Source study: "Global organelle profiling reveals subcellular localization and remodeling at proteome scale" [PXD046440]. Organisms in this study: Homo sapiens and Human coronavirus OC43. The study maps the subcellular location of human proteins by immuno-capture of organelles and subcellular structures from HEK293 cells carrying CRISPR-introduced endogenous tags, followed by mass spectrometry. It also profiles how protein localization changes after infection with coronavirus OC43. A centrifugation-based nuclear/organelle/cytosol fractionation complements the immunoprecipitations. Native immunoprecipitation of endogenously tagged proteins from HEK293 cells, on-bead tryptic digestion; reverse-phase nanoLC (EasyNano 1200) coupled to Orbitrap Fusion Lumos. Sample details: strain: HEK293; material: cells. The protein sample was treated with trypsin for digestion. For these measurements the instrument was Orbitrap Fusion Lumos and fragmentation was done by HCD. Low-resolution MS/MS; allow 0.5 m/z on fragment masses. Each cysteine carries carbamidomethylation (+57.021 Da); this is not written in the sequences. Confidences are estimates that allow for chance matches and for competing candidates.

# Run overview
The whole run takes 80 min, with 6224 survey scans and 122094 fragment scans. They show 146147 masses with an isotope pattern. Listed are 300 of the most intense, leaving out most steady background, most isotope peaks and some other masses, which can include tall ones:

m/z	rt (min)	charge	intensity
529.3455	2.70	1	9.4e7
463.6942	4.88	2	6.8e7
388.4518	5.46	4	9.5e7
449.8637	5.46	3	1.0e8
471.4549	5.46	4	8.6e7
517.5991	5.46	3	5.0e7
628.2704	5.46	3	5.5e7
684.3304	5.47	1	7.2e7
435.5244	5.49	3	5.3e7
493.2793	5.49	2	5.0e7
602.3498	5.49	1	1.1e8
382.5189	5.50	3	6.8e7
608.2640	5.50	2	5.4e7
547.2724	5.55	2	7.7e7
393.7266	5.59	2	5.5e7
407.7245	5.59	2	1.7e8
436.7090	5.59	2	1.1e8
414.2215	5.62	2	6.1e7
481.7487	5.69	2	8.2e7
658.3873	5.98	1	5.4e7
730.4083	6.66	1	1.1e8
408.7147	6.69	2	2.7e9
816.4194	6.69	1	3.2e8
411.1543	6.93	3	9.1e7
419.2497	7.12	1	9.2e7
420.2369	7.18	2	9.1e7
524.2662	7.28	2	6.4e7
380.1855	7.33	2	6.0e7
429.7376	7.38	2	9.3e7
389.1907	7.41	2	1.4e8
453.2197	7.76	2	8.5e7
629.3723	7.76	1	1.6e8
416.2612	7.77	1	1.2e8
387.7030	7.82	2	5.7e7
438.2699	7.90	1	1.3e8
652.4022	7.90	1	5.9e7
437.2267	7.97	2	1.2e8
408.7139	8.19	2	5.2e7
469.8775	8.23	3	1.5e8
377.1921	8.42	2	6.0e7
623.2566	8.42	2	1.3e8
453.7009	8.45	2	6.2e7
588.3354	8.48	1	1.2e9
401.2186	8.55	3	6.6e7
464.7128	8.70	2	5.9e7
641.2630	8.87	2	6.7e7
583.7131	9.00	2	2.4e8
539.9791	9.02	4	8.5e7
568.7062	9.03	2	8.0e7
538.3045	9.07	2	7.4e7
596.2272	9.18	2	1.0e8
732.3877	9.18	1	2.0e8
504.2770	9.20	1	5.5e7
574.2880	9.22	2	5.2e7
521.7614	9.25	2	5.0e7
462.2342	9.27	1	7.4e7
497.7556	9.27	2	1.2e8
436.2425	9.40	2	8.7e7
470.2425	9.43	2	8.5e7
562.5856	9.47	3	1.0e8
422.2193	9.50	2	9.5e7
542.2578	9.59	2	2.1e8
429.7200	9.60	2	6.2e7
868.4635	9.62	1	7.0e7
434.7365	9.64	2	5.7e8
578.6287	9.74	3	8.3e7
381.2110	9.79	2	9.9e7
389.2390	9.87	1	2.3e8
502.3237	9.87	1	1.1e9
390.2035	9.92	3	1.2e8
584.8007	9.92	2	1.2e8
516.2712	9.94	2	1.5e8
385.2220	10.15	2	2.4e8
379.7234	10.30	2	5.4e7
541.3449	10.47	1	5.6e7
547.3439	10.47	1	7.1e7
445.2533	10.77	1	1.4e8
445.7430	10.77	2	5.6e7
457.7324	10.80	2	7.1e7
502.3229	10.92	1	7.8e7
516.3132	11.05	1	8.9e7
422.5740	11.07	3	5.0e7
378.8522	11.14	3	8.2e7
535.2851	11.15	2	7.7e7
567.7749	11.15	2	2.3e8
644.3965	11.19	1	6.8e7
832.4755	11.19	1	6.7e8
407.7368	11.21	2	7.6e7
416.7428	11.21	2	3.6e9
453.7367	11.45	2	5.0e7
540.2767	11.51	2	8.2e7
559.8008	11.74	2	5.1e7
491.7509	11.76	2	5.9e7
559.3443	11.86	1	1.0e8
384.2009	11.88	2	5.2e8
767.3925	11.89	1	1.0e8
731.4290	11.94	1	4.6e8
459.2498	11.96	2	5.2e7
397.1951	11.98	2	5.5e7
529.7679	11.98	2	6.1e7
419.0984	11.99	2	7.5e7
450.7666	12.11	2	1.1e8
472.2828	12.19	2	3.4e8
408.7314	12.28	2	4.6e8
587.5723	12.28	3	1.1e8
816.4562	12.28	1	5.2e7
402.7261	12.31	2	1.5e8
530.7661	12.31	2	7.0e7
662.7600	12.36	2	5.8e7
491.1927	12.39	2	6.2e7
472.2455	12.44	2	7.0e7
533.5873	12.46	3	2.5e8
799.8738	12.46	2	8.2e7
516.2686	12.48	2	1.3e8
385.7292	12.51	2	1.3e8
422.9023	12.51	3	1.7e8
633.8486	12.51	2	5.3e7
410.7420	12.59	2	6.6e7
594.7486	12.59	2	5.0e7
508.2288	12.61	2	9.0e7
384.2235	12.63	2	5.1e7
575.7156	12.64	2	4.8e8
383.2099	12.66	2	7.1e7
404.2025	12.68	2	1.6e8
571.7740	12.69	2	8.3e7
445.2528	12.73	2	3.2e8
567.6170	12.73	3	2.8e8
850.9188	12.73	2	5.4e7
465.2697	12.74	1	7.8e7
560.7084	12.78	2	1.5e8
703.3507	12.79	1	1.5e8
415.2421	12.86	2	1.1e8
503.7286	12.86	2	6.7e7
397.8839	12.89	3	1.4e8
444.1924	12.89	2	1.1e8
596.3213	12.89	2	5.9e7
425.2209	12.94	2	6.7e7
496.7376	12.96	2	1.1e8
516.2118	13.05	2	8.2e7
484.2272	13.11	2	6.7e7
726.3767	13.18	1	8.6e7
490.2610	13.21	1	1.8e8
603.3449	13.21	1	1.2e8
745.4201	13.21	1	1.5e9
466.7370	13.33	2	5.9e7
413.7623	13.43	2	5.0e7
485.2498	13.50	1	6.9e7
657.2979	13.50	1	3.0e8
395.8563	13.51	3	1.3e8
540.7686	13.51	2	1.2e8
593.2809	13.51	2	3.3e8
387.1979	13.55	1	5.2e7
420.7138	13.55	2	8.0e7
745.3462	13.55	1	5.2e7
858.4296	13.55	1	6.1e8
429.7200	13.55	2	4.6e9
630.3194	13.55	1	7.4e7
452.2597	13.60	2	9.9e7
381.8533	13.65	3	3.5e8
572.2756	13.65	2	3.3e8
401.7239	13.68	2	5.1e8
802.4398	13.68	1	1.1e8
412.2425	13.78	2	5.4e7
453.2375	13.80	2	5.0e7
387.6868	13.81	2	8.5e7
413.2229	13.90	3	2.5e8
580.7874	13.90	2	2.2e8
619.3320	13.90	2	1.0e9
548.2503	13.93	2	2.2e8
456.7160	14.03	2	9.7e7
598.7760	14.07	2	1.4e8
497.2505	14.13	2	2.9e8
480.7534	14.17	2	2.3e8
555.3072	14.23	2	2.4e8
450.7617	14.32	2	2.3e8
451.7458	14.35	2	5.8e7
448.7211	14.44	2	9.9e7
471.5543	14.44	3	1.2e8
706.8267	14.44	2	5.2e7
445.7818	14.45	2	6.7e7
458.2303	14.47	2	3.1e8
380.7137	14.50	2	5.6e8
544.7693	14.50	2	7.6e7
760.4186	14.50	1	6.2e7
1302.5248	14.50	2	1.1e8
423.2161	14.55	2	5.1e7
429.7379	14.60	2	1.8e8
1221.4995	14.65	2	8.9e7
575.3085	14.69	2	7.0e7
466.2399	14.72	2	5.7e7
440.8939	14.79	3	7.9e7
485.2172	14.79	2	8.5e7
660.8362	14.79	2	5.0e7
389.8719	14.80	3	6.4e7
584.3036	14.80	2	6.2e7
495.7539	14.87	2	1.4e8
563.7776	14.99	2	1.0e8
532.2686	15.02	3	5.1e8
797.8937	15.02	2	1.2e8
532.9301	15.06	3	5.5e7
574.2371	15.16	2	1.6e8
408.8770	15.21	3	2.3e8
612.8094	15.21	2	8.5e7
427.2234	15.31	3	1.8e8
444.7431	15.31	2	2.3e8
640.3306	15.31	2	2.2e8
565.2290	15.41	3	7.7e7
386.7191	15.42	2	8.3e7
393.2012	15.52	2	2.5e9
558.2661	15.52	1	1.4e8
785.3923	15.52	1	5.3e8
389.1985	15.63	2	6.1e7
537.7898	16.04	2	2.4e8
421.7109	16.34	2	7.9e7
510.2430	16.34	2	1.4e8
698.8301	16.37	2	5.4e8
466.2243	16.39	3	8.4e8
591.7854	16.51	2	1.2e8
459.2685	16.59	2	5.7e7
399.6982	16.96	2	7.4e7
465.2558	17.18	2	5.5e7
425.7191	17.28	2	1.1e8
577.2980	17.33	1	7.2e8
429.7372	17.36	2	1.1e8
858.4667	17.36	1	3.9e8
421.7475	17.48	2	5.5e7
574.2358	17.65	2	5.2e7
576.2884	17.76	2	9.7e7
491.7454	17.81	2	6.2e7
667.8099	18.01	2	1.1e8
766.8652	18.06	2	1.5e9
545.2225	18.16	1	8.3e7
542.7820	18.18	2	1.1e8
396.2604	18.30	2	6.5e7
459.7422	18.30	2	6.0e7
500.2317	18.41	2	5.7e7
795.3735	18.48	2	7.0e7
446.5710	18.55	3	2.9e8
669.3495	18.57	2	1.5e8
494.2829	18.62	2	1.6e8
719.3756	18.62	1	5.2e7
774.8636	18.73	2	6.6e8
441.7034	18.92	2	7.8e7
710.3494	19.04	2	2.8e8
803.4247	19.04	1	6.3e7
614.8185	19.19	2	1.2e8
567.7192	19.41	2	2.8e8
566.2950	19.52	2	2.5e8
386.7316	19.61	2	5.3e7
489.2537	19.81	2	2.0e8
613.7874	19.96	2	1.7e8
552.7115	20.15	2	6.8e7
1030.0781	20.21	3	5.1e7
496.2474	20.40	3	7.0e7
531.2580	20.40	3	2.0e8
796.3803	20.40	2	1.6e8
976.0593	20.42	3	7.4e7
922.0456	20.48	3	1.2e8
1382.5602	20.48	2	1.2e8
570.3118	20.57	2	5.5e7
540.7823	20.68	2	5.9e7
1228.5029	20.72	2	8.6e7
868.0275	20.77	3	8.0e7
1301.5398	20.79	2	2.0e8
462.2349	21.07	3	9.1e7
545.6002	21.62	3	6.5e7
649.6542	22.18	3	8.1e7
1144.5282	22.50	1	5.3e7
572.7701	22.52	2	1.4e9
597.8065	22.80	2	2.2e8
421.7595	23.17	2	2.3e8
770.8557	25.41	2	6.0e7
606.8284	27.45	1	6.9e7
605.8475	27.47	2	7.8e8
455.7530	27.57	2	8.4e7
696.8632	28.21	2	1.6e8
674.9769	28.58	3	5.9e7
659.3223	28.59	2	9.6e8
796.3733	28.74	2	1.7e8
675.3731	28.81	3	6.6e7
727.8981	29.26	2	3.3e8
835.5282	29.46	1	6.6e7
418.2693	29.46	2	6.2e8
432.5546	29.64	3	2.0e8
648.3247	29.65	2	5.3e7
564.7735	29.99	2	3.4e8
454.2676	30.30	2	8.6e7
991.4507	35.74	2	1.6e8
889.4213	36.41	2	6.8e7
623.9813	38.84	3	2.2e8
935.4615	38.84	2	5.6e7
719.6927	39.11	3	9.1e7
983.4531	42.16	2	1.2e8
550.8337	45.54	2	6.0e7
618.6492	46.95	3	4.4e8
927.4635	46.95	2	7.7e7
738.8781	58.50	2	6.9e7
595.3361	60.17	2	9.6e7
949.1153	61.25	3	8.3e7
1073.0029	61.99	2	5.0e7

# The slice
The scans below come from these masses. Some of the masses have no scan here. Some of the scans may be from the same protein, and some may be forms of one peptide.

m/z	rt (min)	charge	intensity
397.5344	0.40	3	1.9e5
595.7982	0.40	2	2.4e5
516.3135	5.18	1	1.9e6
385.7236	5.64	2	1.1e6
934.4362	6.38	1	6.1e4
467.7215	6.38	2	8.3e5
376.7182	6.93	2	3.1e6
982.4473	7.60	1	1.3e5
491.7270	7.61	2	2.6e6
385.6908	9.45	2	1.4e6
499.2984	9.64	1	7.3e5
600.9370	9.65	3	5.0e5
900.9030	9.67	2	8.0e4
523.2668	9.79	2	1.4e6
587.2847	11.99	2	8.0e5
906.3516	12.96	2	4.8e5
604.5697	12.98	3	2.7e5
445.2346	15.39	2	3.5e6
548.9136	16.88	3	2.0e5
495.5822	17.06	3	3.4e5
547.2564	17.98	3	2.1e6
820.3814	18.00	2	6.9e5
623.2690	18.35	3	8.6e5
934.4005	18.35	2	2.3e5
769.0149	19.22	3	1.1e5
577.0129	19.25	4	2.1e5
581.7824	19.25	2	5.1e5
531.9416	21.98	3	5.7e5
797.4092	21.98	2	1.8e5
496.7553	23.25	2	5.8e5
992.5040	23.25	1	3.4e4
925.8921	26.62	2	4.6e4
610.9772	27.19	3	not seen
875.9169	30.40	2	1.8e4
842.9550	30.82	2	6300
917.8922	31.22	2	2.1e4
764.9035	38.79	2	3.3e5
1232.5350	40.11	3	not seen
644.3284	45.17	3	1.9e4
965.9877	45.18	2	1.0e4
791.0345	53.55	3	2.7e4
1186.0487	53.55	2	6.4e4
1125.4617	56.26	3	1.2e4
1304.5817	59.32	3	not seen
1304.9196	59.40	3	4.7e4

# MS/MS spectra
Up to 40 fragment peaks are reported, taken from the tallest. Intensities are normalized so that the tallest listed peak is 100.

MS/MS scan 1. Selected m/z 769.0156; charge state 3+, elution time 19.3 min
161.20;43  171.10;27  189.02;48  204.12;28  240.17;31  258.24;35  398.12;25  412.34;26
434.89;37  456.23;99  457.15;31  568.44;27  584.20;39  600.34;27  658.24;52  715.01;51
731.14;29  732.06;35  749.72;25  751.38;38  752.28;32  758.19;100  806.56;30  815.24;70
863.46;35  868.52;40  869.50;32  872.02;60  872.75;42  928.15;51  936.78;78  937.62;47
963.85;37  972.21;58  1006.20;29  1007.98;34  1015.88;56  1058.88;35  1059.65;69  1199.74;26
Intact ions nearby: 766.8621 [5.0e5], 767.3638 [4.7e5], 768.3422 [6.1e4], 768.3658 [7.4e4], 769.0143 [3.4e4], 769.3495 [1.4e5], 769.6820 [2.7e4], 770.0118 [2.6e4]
Assignment: STSSAENNSLDTDDHFKPSPR
Probability correct: 99%
From: Microtubule-associated protein 9 (MAP9, Q49MG5)
Marked peaks:
758.19 → y13++
456.23 → y4+
936.78 → y16++
815.24 → y14++
872.02 → y15++
972.21 → y17++
1015.88 → y18++
658.24 → y11++
189.02 → b2+
161.20 → a2+
868.52 → y7+
584.20 → y5+
434.89 → y7++
1058.88 → y19++
457.15 → y4+ 13C
731.14 → y6+
600.34 → y10++
171.10 → b2-H2O+
1199.74 → y10+

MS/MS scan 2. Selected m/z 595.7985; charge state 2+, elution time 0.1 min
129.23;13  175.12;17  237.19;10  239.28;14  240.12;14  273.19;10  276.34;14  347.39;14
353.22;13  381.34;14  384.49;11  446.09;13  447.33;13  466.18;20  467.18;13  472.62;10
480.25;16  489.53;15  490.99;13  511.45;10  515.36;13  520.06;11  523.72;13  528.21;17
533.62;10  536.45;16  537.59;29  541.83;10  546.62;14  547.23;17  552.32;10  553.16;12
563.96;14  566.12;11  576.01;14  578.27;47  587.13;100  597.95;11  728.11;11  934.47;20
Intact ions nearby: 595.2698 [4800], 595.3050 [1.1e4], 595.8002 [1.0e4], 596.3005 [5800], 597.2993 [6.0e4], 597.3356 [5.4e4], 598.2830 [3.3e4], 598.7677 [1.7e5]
Assignment: QKEEETVAEK
Probability correct: 99%
From: Microtubule-associated protein 9 (MAP9, Q49MG5)
Marked peaks:
587.13 → parent-H2O++
934.47 → y8+
547.23 → y5+
347.39 → y3+
240.12 → b2-NH3+
239.28 → b2-H2O+
276.34 → y2+
129.23 → y1-H2O+
515.36 → b4+
446.09 → y4+

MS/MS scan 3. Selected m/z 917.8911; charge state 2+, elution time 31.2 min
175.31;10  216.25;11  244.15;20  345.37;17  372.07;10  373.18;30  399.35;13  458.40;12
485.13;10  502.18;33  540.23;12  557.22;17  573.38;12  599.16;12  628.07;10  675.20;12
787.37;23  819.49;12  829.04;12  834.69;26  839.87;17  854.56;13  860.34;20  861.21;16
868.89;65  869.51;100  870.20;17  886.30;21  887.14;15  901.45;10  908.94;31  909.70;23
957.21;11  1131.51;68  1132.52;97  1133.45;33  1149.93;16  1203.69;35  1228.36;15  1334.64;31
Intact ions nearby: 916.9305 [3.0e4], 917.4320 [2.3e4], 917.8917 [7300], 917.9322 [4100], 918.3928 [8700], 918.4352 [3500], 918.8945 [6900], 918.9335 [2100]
Assignment: NEEEMAPDGCEDIVVK
Probability correct: 99%
From: Microtubule-associated protein 9 (MAP9, Q49MG5)
Marked peaks:
1131.51 → y10+
502.18 → b4+
908.94 → parent-H2O++
373.18 → b3+
787.37 → y14-H2O++
244.15 → b2+
345.37 → y3+
573.38 → y5+
458.40 → y4+
216.25 → a2+
901.45 → y8-H2O+
485.13 → b4-NH3+

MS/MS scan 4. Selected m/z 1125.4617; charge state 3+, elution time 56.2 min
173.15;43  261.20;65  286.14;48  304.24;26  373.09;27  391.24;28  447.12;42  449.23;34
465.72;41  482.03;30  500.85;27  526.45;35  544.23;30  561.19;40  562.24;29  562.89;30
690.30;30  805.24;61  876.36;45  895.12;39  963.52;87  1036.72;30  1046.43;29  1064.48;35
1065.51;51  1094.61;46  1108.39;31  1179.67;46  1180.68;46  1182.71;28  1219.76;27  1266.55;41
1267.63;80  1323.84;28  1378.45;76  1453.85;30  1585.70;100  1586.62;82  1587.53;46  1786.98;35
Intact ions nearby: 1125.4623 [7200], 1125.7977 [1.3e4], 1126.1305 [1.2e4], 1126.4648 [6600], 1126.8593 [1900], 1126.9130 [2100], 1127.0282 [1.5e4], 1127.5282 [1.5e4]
Assignment: SSEYSDDFDSDEIVSLGDFSDTSADENSVNK
Probability correct: 90%
From: Microtubule-associated protein 9 (MAP9, Q49MG5)
Marked peaks:
1585.70 → y15+
963.52 → y9+
1586.62 → y15+ 13C
261.20 → y2+
805.24 → y7+
286.14 → b3-H2O+
1179.67 → y11+
876.36 → y8+
447.12 → y4+
1266.55 → y12+
561.19 → y5+
895.12 → b16++
1064.48 → y10+
449.23 → b4-H2O+
690.30 → y6+
544.23 → y5-NH3+
1046.43 → b9+ or y10-H2O+
304.24 → b3+

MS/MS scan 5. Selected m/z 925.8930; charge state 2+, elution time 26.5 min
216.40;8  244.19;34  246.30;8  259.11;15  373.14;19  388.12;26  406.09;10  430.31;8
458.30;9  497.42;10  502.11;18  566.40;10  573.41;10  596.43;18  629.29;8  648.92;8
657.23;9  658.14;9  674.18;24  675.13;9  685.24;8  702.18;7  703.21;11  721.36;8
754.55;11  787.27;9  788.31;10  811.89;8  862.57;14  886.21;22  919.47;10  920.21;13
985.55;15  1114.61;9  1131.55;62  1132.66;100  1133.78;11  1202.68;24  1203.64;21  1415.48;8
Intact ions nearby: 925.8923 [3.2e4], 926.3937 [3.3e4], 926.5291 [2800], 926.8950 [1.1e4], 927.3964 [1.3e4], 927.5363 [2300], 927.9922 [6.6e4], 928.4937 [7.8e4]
Compared with scan 3, the neutral mass is about 16.00 Da heavier. Shared peaks include scan 3's b2+, b3+, b4+, y4+, y5+ and y10+.
Assignment: NEEEM[+15.9949]APDGCEDIVVK
Probability correct: 99%
From: Microtubule-associated protein 9 (MAP9, Q49MG5)
Marked peaks:
1131.55 → y10+
244.19 → b2+
1202.68 → y11+
1203.64 → y11+ 13C
373.14 → b3+
502.11 → b4+
862.57 → y7+
703.21 → b6-NH3+
566.40 → y10++
919.47 → y8+
573.41 → y5+
458.30 → y4+
1114.61 → y10-NH3+
246.30 → y2+
216.40 → a2+
702.18 → b6-H2O+

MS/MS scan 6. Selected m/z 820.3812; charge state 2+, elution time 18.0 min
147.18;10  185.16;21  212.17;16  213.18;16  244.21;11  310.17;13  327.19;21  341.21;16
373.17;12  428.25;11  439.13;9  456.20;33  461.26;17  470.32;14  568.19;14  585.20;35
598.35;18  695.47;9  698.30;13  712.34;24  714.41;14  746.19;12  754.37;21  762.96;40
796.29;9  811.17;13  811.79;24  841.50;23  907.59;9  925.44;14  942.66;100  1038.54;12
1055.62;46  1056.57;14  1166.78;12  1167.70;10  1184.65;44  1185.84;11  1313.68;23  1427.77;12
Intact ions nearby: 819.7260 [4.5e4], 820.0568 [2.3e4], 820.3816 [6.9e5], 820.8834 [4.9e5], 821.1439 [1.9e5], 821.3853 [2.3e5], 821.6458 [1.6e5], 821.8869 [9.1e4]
Assignment: DPNEEITENHNSLK
Probability correct: 99%
From: Microtubule-associated protein 9 (MAP9, Q49MG5)
Marked peaks:
942.66 → y8+
1055.62 → y9+
1184.65 → y10+
762.96 → y13++
585.20 → b5+
456.20 → b4+
712.34 → y6+
841.50 → y7+
1313.68 → y11+
327.19 → b3+
185.16 → a2+
598.35 → y5+
461.26 → y4+
213.18 → b2+
925.44 → y8-NH3+
568.19 → b5-NH3+
714.41 → y12++
1056.57 → y9+ 13C
310.17 → b3-NH3+
698.30 → b6+
1038.54 → y9-NH3+
1427.77 → y12+
428.25 → a4+
1185.84 → y10+ 13C
147.18 → y1+
695.47 → y6-NH3+
439.13 → b4-NH3+

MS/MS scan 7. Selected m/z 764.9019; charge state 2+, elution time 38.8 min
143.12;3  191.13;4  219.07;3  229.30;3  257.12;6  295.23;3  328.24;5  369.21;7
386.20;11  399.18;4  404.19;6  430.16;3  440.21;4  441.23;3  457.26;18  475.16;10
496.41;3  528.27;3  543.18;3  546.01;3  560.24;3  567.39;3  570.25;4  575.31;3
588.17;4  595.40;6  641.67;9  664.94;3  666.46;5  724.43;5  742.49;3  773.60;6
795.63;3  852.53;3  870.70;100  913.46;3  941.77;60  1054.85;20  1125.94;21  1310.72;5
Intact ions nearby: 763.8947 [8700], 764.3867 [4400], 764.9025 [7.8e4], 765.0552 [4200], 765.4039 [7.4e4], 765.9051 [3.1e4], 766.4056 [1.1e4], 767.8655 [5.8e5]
Assignment: SMGGAAIAPPTSLVEK
Probability correct: 90%
From: Splicing factor 45 (RBM17, Q96I25)
Marked peaks:
870.70 → y8+
941.77 → y9+
1125.94 → y11+
1054.85 → y10+
457.26 → b6-H2O+
386.20 → b5-H2O+
475.16 → b6+
641.67 → b8-H2O+
773.60 → y7+
404.19 → b5+
1310.72 → y14+
570.25 → b7-H2O+
191.13 → a2+
852.53 → y8-H2O+
575.31 → y5+
219.07 → b2+

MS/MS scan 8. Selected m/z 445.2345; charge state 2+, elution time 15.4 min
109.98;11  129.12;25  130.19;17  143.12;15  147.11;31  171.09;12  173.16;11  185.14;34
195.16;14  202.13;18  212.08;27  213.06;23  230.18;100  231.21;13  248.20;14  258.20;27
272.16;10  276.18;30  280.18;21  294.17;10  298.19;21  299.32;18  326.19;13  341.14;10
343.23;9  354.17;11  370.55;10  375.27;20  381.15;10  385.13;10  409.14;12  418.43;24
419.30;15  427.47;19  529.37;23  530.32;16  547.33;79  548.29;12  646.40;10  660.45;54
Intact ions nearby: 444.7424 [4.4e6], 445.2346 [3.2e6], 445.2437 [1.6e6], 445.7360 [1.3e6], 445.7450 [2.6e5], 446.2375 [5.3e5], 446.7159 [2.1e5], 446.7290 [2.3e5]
Assignment: DNLTAVEK
Probability correct: 98%
From: Microtubule-associated protein 9 (MAP9, Q49MG5)
Marked peaks:
230.18 → b2+
547.33 → y5+
660.45 → y6+
147.11 → y1+
276.18 → y2+
212.08 → b2-H2O+
258.20 → y2-H2O+
129.12 → y1-H2O+
529.37 → y5-H2O+
375.27 → y3+
202.13 → a2+
326.19 → b3-NH3+
548.29 → y5+ 13C
343.23 → b3+

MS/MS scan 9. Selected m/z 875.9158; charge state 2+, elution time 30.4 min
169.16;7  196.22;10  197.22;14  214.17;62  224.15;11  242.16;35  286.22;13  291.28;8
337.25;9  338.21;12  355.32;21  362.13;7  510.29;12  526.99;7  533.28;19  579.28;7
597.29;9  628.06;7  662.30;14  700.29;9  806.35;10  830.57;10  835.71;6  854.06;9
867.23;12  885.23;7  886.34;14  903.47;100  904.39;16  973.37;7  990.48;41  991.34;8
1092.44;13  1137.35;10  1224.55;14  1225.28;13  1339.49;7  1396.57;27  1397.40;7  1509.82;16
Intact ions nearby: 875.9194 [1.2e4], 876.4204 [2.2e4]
Assignment: QILGDSFSPGSEGNASGK
Probability correct: 99%
From: Microtubule-associated protein 9 (MAP9, Q49MG5)
Marked peaks:
903.47 → y10+
214.17 → a2+
990.48 → y11+
242.16 → b2+
1396.57 → y15+
355.32 → b3+
533.28 → y6+
904.39 → y10+ 13C
1509.82 → y16+
662.30 → y7+
886.34 → y10-NH3+
1224.55 → y13+
338.21 → b3-NH3+
510.29 → b5-NH3+
867.23 → parent-H2O++
224.15 → b2-H2O+
1137.35 → y12+
806.35 → y9+
337.25 → b3-H2O+
597.29 → b6-NH3+
291.28 → y3+
991.34 → y11+ 13C
1339.49 → y14+
362.13 → y4+
1397.40 → y15+ 13C
973.37 → y11-NH3+

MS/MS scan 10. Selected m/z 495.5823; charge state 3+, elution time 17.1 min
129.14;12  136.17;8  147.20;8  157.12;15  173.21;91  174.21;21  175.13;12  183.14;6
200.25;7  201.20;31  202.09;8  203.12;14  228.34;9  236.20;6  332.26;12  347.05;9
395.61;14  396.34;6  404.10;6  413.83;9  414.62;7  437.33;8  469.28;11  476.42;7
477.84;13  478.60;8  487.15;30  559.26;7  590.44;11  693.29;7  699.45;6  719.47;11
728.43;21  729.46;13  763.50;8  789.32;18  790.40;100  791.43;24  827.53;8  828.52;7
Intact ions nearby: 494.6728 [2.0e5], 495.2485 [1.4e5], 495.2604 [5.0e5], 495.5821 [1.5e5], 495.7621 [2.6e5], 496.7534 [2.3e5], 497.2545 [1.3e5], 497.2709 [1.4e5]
Assignment: SDEVNLVATGHQSK
Probability correct: 99%
From: Sarcoma antigen 1 (SAGE1, Q9NXZ1)
Marked peaks:
728.43 → y7+
203.12 → b2+
129.14 → y1-H2O+
332.26 → b3+
147.20 → y1+
827.53 → y8+
699.45 → y13++

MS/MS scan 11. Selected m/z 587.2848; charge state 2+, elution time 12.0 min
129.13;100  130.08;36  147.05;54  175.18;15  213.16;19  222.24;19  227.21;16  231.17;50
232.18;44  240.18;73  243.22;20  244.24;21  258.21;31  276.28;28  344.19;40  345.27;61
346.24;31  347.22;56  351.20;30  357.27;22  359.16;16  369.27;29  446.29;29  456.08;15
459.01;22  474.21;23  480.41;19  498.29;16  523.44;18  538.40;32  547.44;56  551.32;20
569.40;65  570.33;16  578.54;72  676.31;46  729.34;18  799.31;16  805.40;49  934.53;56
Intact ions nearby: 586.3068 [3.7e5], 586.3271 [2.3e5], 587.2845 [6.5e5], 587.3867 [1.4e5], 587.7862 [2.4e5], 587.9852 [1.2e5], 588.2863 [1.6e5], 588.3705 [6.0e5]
Against scan 2, the neutral mass is about 17.03 Da lighter. Shared peaks include scan 2's y2+, y3+, y4+, y5+ and y8+. Moved by the same mass: that scan's b4+ to 498.29.
Assignment: [-17.0265]-QKEEETVAEK
Probability correct: 99%
From: Microtubule-associated protein 9 (MAP9, Q49MG5)
Marked peaks:
129.13 → y1-H2O+
240.18 → b2+
578.54 → parent-H2O++
547.44 → y5+
347.22 → y3+
934.53 → y8+
147.05 → y1+
805.40 → y7+
676.31 → y6+
351.20 → b3-H2O+
369.27 → b3+
446.29 → y4+
276.28 → y2+
480.41 → b4-H2O+
222.24 → b2-H2O+
498.29 → b4+

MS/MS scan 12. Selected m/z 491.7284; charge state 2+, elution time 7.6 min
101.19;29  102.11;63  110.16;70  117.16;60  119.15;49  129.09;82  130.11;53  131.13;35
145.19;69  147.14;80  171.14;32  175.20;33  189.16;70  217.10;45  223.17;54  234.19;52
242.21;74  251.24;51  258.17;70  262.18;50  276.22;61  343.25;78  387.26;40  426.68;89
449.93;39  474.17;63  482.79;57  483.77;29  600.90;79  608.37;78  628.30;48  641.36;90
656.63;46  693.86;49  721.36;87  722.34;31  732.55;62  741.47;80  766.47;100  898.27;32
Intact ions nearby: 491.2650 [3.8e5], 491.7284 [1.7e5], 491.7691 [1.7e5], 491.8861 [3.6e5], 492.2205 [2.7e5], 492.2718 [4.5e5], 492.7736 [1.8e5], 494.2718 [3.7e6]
Assignment: TCLGTESSK
Probability correct: 99%
From: Consortin (CNST, Q6PJW8)
Marked peaks:
721.36 → y7+
129.09 → y1-H2O+
147.14 → y1+
608.37 → y6+
276.22 → y5++
482.79 → parent-H2O++
234.19 → y2+ or a2+
262.18 → b2+
722.34 → y7+ 13C

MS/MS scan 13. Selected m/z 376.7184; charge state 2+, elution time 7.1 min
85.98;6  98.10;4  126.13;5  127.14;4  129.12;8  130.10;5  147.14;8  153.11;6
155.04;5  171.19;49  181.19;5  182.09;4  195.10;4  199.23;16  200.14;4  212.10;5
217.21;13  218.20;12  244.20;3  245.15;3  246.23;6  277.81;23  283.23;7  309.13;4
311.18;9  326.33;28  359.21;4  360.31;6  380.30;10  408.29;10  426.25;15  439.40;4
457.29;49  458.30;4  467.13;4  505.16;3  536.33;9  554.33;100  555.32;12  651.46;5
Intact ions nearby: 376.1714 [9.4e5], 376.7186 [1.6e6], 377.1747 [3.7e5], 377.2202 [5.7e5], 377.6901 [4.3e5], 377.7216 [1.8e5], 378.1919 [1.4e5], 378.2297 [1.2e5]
Assignment: TPPPGGVK
Probability correct: 99%
From: Secretory carrier-associated membrane protein 1 (SCAMP1, O15126)
Marked peaks:
554.33 → y6+
457.29 → y5+
171.19 → a2+
326.33 → y7++
277.81 → y6++
199.23 → b2+
555.32 → y6+ 13C
536.33 → y6-H2O+
129.12 → y1-H2O+
147.14 → y1+
360.31 → y4+
246.23 → y2+
651.46 → y7+
181.19 → b2-H2O+
458.30 → y5+ 13C

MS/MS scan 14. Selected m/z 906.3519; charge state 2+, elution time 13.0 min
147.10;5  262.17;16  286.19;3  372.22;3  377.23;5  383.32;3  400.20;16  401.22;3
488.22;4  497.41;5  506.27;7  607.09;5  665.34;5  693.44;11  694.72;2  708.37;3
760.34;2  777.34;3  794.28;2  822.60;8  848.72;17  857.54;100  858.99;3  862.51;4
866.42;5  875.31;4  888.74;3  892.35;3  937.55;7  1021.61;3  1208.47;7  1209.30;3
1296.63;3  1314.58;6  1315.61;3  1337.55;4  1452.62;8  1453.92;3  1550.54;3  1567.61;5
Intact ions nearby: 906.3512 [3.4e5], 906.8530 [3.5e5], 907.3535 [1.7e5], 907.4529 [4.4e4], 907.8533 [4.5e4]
Assignment: RENPPVEDS[+79.9663]SDEDDK
Probability correct: 85%
Could also be: RENPPVEDSS[+79.9663]DEDDK - 10%
From: Dolichyl-diphosphooligosaccharide--protein glycosyltransferase subunit STT3B (STT3B, Q8TCJ2)
Marked peaks for the leading candidate:
857.54 → parent-H3PO4++
262.17 → y2+
400.20 → b3+
693.44 → b6+
1452.62 → b13-H3PO4+
822.60 → b7+
937.55 → b8+
506.27 → y4+
1208.47 → b11-H3PO4+
1314.58 → y12-H3PO4+
665.34 → a6+
497.41 → b4+
1567.61 → b14-H3PO4+
377.23 → y3+
147.10 → y1+
1337.55 → b12-H3PO4+
488.22 → y4-H2O+
875.31 → y7+
777.34 → y7-H3PO4+
401.22 → b3+ 13C
1209.30 → b11-H3PO4+ 13C
708.37 → y6+
383.32 → b3-NH3+
1550.54 → b13+
286.19 → b2+
372.22 → a3+
892.35 → y8-H3PO4+

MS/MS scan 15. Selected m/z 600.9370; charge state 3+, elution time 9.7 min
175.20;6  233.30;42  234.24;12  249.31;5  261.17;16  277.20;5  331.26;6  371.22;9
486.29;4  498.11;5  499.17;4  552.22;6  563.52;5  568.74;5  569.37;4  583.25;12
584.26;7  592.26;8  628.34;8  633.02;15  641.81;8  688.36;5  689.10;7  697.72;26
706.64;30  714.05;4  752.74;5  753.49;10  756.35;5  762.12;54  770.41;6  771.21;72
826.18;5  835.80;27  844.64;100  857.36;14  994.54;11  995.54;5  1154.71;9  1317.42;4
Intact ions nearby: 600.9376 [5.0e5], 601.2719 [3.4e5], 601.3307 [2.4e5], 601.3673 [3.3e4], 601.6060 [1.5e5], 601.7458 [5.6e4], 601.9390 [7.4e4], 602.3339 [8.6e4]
Assignment: IFEEQCHTQEQHSK
Probability correct: 99%
From: Phosphatidylinositol 3-kinase regulatory subunit gamma (PIK3R3, Q92569)
Marked peaks:
844.64 → y13++
771.21 → y12++
762.12 → y12-H2O++
233.30 → a2+
706.64 → y11++
835.80 → y13-NH3++ or y13-H2O++
697.72 → y11-NH3++ or y11-H2O++
261.17 → b2+
633.02 → y10-H2O++
857.36 → y7+
994.54 → y8+
371.22 → y3+
1154.71 → y9+
628.34 → y5+
641.81 → y10++
756.35 → y6+
995.54 → y8+ 13C
568.74 → y9-H2O++

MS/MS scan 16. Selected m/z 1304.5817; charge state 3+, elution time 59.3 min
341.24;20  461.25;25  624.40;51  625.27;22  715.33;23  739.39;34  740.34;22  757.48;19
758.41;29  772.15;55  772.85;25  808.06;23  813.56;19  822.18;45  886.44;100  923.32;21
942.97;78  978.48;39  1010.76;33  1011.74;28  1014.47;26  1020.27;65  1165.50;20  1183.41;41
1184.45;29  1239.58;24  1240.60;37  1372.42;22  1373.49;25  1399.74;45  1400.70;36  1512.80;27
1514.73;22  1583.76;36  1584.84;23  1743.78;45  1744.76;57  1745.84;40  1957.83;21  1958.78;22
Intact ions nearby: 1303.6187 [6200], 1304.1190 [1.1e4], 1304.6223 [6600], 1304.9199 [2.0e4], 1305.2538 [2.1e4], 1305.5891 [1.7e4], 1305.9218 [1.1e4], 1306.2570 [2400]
Assignment: DDKPVNCHQYDGLVELATICALCNDSALDYNEAK
Probability correct: 90%
From: Sarcoplasmic/endoplasmic reticulum calcium ATPase 2 (ATP2A2, P16615)
Marked peaks:
1744.76 → y15+ 13C
772.15 → b13++
624.40 → y5+
1743.78 → y15+
1399.74 → y12+
1240.60 → b10-NH3+
1400.70 → y12+ 13C
1583.76 → y14+
739.39 → y6+
1512.80 → y13+
461.25 → y4+
1239.58 → y11+
715.33 → b12++
1584.84 → y14+ 13C
625.27 → y5+ 13C
1958.78 → y17+ 13C
1514.73 → a13+
923.32 → y8+
1957.83 → y17+
1165.50 → b20++
341.24 → b3-H2O+

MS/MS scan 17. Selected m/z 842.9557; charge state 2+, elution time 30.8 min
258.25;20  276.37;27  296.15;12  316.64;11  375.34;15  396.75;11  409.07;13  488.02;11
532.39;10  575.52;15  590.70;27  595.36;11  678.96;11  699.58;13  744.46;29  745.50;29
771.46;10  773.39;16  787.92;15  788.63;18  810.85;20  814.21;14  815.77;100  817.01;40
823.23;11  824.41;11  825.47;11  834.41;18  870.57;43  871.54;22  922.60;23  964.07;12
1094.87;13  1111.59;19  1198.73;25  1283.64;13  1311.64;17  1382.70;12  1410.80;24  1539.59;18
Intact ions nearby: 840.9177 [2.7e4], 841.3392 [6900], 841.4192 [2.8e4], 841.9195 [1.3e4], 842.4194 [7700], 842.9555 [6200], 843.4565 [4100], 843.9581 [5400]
Relative to scan 7, this peptide measures about 156.11 Da heavier. The peaks in common include scan 7's y5+, y7+ and y8+.
Assignment: RSMGGAAIAPPTSLVEK
Probability correct: 90%
From: Splicing factor 45 (RBM17, Q96I25)
Marked peaks:
815.77 → b9+
870.57 → y8+
744.46 → b8+
276.37 → y2+
871.54 → y8+ 13C
258.25 → y2-H2O+
834.41 → parent-H2O++
773.39 → y7+
375.34 → b3+ or y3+
575.52 → y5+
532.39 → a6+

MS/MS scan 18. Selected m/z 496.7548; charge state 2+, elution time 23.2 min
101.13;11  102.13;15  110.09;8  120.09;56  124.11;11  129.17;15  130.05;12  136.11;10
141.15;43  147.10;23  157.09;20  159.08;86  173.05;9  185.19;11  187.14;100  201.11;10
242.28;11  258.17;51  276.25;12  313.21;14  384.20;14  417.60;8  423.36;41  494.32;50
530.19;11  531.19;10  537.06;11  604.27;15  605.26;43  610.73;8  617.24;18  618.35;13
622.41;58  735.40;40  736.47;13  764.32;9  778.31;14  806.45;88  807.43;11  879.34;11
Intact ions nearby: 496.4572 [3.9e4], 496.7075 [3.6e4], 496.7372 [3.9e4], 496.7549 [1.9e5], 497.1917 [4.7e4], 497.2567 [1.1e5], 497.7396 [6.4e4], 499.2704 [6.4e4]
Assignment: GEALQAFEK
Probability correct: 99%
From: Microtubule-associated protein 9 (MAP9, Q49MG5)
Marked peaks:
187.14 → b2+
806.45 → y7+
159.08 → a2+
622.41 → y5+
120.09 → Imm-F
258.17 → b3+
494.32 → y4+
423.36 → y3+
735.40 → y6+
147.10 → y1+
129.17 → y1-H2O+
736.47 → y6+ 13C
276.25 → y2+
807.43 → y7+ 13C

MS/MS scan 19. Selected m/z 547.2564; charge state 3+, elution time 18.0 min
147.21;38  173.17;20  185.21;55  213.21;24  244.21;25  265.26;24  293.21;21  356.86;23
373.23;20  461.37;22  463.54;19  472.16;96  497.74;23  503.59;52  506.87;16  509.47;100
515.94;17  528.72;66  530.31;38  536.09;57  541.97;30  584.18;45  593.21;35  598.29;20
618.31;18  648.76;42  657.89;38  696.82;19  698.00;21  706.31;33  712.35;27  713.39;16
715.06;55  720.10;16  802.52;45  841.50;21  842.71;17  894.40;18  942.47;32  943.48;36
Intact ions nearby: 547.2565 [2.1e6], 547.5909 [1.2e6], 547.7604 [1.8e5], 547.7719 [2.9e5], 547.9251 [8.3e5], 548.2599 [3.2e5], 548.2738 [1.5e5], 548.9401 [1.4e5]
The same neutral mass as scan 6, at another charge and at about the same time. Recurring here: that scan's b2+, y1+, y4+, y5+, y6+, y7+ and y8+.
Assignment: DPNEEITENHNSLK
Probability correct: 99%
From: Microtubule-associated protein 9 (MAP9, Q49MG5)
Marked peaks:
472.16 → y8++
528.72 → y9++
185.21 → a2+
147.21 → y1+
593.21 → y10++
942.47 → y8+
712.35 → y6+
213.21 → b2+
356.86 → y6++
461.37 → y4+
293.21 → b5++
841.50 → y7+
598.29 → y5+
713.39 → y6+ 13C

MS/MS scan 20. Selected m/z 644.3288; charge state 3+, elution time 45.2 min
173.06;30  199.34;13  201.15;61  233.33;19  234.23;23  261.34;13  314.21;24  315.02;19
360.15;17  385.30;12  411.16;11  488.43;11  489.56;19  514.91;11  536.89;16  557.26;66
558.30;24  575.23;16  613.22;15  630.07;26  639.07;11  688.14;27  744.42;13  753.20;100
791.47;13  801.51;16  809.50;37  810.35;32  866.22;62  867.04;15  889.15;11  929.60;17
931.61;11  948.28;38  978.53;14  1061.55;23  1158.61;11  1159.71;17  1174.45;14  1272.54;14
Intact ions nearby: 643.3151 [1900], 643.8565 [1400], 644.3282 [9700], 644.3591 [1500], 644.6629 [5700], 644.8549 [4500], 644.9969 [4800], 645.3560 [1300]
Assignment: AELIMDDDRTVDPLLSK
Probability correct: 99%
From: Microtubule-associated protein 9 (MAP9, Q49MG5)
Marked peaks:
753.20 → y13++
557.26 → y5+
866.22 → y15++
201.15 → b2+
809.50 → y14++
173.06 → a2+
688.14 → b12++
630.07 → y11++
314.21 → b3+
234.23 → y2+
514.91 → y9++

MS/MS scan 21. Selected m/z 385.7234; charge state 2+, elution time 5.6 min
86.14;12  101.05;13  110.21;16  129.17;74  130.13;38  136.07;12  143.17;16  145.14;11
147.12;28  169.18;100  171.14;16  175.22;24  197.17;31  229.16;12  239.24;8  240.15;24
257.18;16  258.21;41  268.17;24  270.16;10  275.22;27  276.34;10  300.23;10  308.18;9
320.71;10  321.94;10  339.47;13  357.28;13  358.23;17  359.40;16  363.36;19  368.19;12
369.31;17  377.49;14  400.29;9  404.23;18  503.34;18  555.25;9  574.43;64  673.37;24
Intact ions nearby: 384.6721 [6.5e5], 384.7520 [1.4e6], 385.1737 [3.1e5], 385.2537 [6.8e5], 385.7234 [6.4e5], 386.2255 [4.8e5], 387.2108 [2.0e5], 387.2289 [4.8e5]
Assignment: PVAVEQK
Probability correct: 99%
From: Spindle and kinetochore-associated protein 2 (SKA2, Q8WVK7)
Marked peaks:
169.18 → a2+
129.17 → y1-H2O+
574.43 → y5+
258.21 → y2-NH3+
197.17 → b2+
147.12 → y1+
275.22 → y2+
673.37 → y6+
268.17 → b3+
240.15 → a3+
503.34 → y4+
404.23 → y3+
257.18 → y2-H2O+

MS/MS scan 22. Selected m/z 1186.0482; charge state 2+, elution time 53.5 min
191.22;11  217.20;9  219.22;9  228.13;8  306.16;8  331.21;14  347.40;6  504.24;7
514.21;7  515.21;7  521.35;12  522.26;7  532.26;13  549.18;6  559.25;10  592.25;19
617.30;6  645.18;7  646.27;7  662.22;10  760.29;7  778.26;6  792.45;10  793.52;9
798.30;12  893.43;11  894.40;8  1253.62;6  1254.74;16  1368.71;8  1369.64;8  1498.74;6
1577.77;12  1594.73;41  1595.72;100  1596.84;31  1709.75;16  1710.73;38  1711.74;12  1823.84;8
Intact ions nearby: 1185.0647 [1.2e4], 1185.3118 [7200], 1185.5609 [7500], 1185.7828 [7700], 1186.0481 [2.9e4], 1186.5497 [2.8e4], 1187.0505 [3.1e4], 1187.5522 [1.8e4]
Assignment: AFSENLDPEDSCLTSLASSSLK
Probability correct: 99%
From: Microtubule-associated protein 9 (MAP9, Q49MG5)
Marked peaks:
1594.73 → y15+
592.25 → y6+
1709.75 → y16+
532.26 → b5-NH3+
521.35 → y5+
1577.77 → y15-NH3+
798.30 → y15++
893.43 → y9+
191.22 → a2+
662.22 → b6+
792.45 → y8+
219.22 → b2+
306.16 → b3+
1368.71 → y13+
894.40 → y9+ 13C
645.18 → b6-NH3+
504.24 → y5-NH3+
760.29 → b7-NH3+
1253.62 → y12+
549.18 → b5+
347.40 → y3+

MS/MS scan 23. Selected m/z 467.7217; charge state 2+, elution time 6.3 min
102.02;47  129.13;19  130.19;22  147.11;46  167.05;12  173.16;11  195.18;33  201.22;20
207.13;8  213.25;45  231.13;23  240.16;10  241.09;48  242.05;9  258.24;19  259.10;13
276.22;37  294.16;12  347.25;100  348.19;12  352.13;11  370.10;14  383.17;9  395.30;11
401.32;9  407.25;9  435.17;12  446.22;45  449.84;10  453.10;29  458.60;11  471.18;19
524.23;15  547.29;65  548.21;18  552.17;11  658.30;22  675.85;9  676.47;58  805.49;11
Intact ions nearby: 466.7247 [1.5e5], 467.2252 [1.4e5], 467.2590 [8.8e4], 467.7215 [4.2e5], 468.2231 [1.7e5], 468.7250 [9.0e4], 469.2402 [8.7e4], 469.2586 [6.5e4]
Against scan 2, this peptide measures about 256.15 Da lighter. Shared peaks include scan 2's y2+, y3+, y4+ and y5+.
Assignment: EEETVAEK
Probability correct: 99%
From: Microtubule-associated protein 9 (MAP9, Q49MG5)
Marked peaks:
347.25 → y3+
547.29 → y5+
676.47 → y6+
241.09 → b2-H2O+
102.02 → a1+
147.11 → y1+
446.22 → y4+
276.22 → y2+
231.13 → a2+
658.30 → y6-H2O+
258.24 → y2-H2O+
471.18 → b4-H2O+
129.13 → y1-H2O+
548.21 → y5+ 13C
370.10 → b3-H2O+
805.49 → y7+
458.60 → parent-H2O++

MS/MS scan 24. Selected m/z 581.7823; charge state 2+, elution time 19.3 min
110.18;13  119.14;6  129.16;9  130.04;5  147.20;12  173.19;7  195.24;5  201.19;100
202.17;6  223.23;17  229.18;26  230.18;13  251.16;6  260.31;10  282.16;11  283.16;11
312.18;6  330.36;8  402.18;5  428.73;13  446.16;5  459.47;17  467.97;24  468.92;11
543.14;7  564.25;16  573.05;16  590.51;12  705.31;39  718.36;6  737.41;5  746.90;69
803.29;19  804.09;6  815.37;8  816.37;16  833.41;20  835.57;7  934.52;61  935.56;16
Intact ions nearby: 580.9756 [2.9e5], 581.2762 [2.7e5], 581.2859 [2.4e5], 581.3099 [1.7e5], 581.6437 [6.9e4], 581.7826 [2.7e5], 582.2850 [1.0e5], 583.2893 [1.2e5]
Assignment: DITQDNSELK
Probability correct: 99%
From: Transmembrane anterior posterior transformation protein 1 homolog (TAPT1, Q6NXT6)
Marked peaks:
201.19 → a2+
934.52 → y8+
705.31 → y6+
229.18 → b2+
467.97 → y8++
833.41 → y7+
935.56 → y8+ 13C
573.05 → parent-H2O++
816.37 → y7-NH3+
147.20 → y1+
590.51 → y5+
260.31 → y2+
129.16 → y1-H2O+
330.36 → b3+
815.37 → y7-H2O+
312.18 → b3-H2O+

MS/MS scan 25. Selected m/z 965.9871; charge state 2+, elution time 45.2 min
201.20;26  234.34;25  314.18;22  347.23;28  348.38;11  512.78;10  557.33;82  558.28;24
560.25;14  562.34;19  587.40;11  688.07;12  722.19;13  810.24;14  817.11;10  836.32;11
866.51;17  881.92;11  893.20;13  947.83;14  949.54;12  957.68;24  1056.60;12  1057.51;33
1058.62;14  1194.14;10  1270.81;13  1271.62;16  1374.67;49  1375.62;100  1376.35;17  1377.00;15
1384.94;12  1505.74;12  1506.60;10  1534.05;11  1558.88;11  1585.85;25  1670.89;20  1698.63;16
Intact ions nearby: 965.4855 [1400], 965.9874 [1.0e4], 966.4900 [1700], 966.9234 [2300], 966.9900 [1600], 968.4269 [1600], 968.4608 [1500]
Same neutral mass as scan 20, in a different charge state and at about the same time. The peaks in common include that scan's b2+, b3+, y2+ and y5+.
Assignment: AELIMDDDRTVDPLLSK
Probability correct: 90%
From: Microtubule-associated protein 9 (MAP9, Q49MG5)
Marked peaks:
557.33 → y5+
1374.67 → b12+
347.23 → y3+
201.20 → b2+
234.34 → y2+
558.28 → b5+
314.18 → b3+
893.20 → b16++

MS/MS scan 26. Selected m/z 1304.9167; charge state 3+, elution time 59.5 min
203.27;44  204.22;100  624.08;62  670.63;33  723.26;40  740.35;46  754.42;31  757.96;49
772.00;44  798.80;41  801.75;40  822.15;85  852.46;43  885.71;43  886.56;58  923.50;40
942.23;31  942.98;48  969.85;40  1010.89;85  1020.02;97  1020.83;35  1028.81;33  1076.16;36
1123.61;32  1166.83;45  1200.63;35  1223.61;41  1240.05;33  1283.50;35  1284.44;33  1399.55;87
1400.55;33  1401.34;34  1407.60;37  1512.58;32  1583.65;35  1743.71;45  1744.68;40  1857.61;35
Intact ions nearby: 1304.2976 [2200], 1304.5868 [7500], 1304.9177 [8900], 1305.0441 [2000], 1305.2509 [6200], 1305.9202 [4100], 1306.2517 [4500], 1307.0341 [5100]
Assignment: DDKPVN[+0.9840]CHQYDGLVELATICALCNDSALDYNEAK
Probability correct: 50%
Could also be: DDKPVNCHQYDGLVELATICALCNDSALDYNEAK selected as M+1 - 20%; DDKPVNCHQ[+0.9840]YDGLVELATICALCNDSALDYNEAK - 15%; other - 15%
From: Sarcoplasmic/endoplasmic reticulum calcium ATPase 2 (ATP2A2, P16615), if the peptide is right
Marked peaks for the leading candidate:
1020.02 → b18-H2O++
1399.55 → y12+
822.15 → b14++
886.56 → b15++
942.98 → b16++
1743.71 → y15+
852.46 → y7+
923.50 → y8+
1744.68 → y15+ 13C
1583.65 → y14+
1028.81 → y27+++ or b18++
1400.55 → y12+ 13C
1512.58 → y13+

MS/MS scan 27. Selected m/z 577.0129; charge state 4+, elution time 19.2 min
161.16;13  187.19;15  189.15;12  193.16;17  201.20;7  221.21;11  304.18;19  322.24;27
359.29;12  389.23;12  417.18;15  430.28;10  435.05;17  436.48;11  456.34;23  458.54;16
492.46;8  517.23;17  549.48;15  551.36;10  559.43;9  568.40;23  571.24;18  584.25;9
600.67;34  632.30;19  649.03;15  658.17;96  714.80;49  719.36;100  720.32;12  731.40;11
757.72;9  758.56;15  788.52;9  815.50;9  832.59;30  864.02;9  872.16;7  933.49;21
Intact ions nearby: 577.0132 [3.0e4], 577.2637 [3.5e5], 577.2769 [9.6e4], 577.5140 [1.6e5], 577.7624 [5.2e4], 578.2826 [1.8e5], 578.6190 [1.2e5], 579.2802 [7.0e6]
Same neutral mass as scan 1, at another charge and at about the same time. Shared peaks include scan 1's b2+, y4+, y5+, y6+, y7++, y10++, y11++ and y15++.
Assignment: STSSAENNSLDTDDHFKPSPR
Probability correct: 99%
From: Microtubule-associated protein 9 (MAP9, Q49MG5)
Marked peaks:
719.36 → b14++
658.17 → y11++
714.80 → y12++
600.67 → y10++
456.34 → y4+
435.05 → y7++
161.16 → a2+
359.29 → y3+
189.15 → b2+
731.40 → y6+
584.25 → y5+
492.46 → y8++
872.16 → y15++

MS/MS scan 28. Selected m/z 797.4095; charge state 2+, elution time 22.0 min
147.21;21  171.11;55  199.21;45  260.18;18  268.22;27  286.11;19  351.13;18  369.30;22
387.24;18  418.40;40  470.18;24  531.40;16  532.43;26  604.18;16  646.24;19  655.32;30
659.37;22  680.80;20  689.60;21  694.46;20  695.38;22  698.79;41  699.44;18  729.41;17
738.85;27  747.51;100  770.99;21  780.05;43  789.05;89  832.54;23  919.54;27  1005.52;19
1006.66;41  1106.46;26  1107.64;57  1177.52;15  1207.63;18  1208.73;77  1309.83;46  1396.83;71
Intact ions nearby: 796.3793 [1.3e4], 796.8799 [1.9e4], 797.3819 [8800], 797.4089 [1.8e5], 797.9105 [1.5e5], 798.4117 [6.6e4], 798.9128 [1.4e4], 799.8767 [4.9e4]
Assignment: TPSTTTSSHYLGTLK
Probability correct: 99%
From: Microtubule-associated protein 9 (MAP9, Q49MG5)
Marked peaks:
171.11 → a2+
199.21 → b2+
698.79 → y13++
418.40 → y4+
655.32 → y12++
268.22 → b3-H2O+
532.43 → b10++
1106.46 → y10+
470.18 → b5-H2O+
369.30 → b4-H2O+
147.21 → y1+
689.60 → y13-H2O++
694.46 → y6+
1005.52 → y9+
286.11 → b3+
260.18 → y2+
387.24 → b4+
1207.63 → y11+
531.40 → y5+

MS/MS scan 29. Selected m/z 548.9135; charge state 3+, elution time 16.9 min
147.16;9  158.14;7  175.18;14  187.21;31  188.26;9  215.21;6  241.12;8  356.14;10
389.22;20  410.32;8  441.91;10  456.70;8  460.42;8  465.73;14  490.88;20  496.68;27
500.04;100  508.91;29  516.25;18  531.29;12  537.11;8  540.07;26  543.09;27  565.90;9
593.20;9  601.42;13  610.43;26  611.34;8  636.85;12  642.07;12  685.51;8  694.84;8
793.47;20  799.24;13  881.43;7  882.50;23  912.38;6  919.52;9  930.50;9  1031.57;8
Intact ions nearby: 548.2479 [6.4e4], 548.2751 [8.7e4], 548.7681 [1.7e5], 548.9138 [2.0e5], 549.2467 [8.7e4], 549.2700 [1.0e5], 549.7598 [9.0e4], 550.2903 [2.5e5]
Assignment: QEDAAVTHSICEER
Probability correct: 99%
From: Sarcoma antigen 1 (SAGE1, Q9NXZ1)
Marked peaks:
187.21 → b3++
543.09 → parent-H2O+++
793.47 → y6+
516.25 → y8++
175.18 → y1+
465.73 → y7++
601.42 → y10++
636.85 → y11++
356.14 → b3-NH3+
565.90 → y9++
593.20 → y4+
930.50 → y7+
241.12 → b2-NH3+
685.51 → y12-H2O++
1031.57 → y8+
158.14 → y1-NH3+
912.38 → y7-H2O+

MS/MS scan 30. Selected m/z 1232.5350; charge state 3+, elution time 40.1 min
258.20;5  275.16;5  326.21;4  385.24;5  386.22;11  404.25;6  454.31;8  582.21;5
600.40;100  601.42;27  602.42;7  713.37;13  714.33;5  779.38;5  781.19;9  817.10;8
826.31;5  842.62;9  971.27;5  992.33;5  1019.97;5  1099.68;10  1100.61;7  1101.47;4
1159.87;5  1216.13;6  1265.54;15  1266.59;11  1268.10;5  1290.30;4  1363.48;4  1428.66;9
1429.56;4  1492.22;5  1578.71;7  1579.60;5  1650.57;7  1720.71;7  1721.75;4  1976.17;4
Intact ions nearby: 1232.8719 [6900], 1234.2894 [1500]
Assignment: NGFPHPEPDCNPSEAASEESN[+0.9840]SEIEQEIPVEQK
Probability correct: 25%
Could also be: NGFPHPEPDCNPSEAASEESNSEIEQ[+0.9840]EIPVEQK - 25%; N[+0.9840]GFPHPEPDCNPSEAASEESNSEIEQEIPVEQK - 20%; NGFPHPEPDCNPSEAASEESNSEIEQEIPVEQK selected as M+1 - 5%; other - 25%
From: Nucleolar RNA helicase 2 (DDX21, Q9NR30), if the peptide is right
Marked peaks for the leading candidate:
600.40 → y5+
601.42 → y5+ 13C
1265.54 → b11+
713.37 → y6+
1266.59 → b11+ 13C
386.22 → y3-H2O+
1099.68 → y9+
1428.66 → y12+
842.62 → y7+
1100.61 → y9+ 13C
1720.71 → b16+
1578.71 → b14+
1216.13 → y22++
404.25 → y3+
258.20 → y2-NH3+
275.16 → y2+
779.38 → b7+
714.33 → y6+ 13C
1492.22 → b27++
1579.60 → b14+ 13C
1363.48 → b25++
1721.75 → b16+ 13C
1429.56 → y12+ 13C

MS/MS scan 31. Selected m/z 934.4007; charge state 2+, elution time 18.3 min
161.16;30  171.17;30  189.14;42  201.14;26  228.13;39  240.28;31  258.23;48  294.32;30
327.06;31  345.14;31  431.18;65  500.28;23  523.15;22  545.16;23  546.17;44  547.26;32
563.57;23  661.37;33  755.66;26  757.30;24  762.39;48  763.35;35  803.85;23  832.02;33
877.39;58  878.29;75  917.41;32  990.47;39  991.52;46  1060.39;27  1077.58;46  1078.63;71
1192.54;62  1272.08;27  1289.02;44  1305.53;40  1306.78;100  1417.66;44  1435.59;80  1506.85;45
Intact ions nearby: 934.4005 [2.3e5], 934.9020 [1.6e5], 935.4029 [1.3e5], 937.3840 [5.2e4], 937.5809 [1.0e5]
Compared with scan 1, this peptide measures about 437.24 Da lighter. The peaks in common include scan 1's b2+. Moved by the same mass: that scan's y6+ to 294.32 (y2+ here), y7+ to 431.18 (y3+ here), y10+ to 762.39 (y6+ here).
Assignment: STSSAENNSLDTDDHFK
Probability correct: 99%
From: Microtubule-associated protein 9 (MAP9, Q49MG5)
Marked peaks:
878.29 → b9+
431.18 → y3+
877.39 → y7+
258.23 → b3-H2O+
762.39 → y6+
991.52 → b10+
1077.58 → y9+
546.17 → y4+
189.14 → b2+
1305.53 → y11+
990.47 → y8+
661.37 → y5+
345.14 → b4-H2O+
171.17 → b2-H2O+
161.16 → a2+
294.32 → y2+
1060.39 → y9-NH3+
545.16 → b6-H2O+
563.57 → b6+

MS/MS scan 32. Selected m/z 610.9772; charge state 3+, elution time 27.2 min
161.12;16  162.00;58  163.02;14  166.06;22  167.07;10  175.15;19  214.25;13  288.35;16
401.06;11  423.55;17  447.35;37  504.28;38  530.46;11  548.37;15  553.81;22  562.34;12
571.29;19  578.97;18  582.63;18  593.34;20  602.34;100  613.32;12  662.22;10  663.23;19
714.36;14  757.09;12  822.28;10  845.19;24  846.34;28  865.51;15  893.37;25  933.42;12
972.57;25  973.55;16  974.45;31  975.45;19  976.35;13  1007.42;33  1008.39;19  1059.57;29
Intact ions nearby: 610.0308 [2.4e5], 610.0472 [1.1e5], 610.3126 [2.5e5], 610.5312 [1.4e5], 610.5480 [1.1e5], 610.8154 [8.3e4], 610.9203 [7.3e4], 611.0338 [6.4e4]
Assignment: TSDPDVILCNSVELIR
Probability correct: 80%
Could also be: other - 20%
From: Probable RNA polymerase II nuclear localization protein SLC7A6OS (SLC7A6OS, Q96CW6), if the peptide is right
Marked peaks:
175.15 → y1+
288.35 → y2+
161.12 → a2+
865.51 → y15++
401.06 → b4+ or y3+
530.46 → y4+
822.28 → y14++

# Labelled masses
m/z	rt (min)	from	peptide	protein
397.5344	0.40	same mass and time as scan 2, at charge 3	QKEEETVAEK	MAP9
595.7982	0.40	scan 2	QKEEETVAEK	MAP9
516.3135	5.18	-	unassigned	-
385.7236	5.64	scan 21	PVAVEQK	SKA2
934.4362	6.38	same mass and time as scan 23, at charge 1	EEETVAEK	MAP9
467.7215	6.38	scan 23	EEETVAEK	MAP9
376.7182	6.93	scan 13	TPPPGGVK	SCAMP1
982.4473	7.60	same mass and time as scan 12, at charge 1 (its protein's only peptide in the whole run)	TCLGTESSK	CNST (rests on one peptide)
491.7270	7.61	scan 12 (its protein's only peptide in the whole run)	TCLGTESSK	CNST (rests on one peptide)
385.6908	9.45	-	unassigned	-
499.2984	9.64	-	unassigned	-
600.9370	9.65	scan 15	IFEEQCHTQEQHSK	PIK3R3
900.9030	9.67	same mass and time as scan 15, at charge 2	IFEEQCHTQEQHSK	PIK3R3
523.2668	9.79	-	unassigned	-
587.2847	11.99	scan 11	[-17.0265]-QKEEETVAEK	MAP9
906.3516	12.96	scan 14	RENPPVEDS[+79.9663]SDEDDK (site uncertain)	STT3B
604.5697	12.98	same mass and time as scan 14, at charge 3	RENPPVEDS[+79.9663]SDEDDK (site uncertain)	STT3B
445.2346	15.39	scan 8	DNLTAVEK	MAP9
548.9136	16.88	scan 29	QEDAAVTHSICEER	SAGE1
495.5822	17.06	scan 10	SDEVNLVATGHQSK	SAGE1
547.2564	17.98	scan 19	DPNEEITENHNSLK	MAP9
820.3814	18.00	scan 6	DPNEEITENHNSLK	MAP9
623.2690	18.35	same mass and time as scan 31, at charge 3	STSSAENNSLDTDDHFK	MAP9
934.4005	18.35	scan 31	STSSAENNSLDTDDHFK	MAP9
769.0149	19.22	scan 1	STSSAENNSLDTDDHFKPSPR	MAP9
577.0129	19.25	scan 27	STSSAENNSLDTDDHFKPSPR	MAP9
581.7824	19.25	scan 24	DITQDNSELK	TAPT1
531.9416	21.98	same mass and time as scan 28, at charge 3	TPSTTTSSHYLGTLK	MAP9
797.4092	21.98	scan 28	TPSTTTSSHYLGTLK	MAP9
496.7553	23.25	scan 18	GEALQAFEK	MAP9
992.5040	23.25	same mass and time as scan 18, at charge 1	GEALQAFEK	MAP9
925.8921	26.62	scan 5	NEEEM[+15.9949]APDGCEDIVVK	MAP9
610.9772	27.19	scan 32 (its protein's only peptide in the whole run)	TSDPDVILCNSVELIR (uncertain)	SLC7A6OS, if the peptide is right (rests on one peptide)
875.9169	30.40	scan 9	QILGDSFSPGSEGNASGK	MAP9
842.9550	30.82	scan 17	RSMGGAAIAPPTSLVEK	RBM17
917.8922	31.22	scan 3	NEEEMAPDGCEDIVVK	MAP9
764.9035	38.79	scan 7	SMGGAAIAPPTSLVEK	RBM17
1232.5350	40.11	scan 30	NGFPHPEPDCNPSEAASEESN[+0.9840]SEIEQEIPVEQK (only a guess)	DDX21, if the peptide is right
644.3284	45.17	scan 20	AELIMDDDRTVDPLLSK	MAP9
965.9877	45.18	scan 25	AELIMDDDRTVDPLLSK	MAP9
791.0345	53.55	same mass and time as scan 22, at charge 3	AFSENLDPEDSCLTSLASSSLK	MAP9
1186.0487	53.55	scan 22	AFSENLDPEDSCLTSLASSSLK	MAP9
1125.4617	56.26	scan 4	SSEYSDDFDSDEIVSLGDFSDTSADENSVNK	MAP9
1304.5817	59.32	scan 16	DDKPVNCHQYDGLVELATICALCNDSALDYNEAK	ATP2A2
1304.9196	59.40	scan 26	DDKPVN[+0.9840]CHQYDGLVELATICALCNDSALDYNEAK (only a guess)	ATP2A2, if the peptide is right

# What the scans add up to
- Scans 1, 2, 3, 4, 5, 6, 8, 9, 11, 18, 19, 20, 22, 23, 25, 27, 28 and 31: 13 peptides of Microtubule-associated protein 9 (MAP9, Q49MG5). These scans cover residues 41-71, 112-127, 157-177, 228-281, 319-335, 390-404, 510-518, 543-552 and 555-562 of its 647 residues.
- Scans 7 and 17: 2 peptides of Splicing factor 45 (RBM17, Q96I25). These scans cover residues 168-184 of its 401 residues.
- Scans 10 and 29: 2 peptides of Sarcoma antigen 1 (SAGE1, Q9NXZ1). These scans cover residues 33-46 and 72-85 of its 904 residues.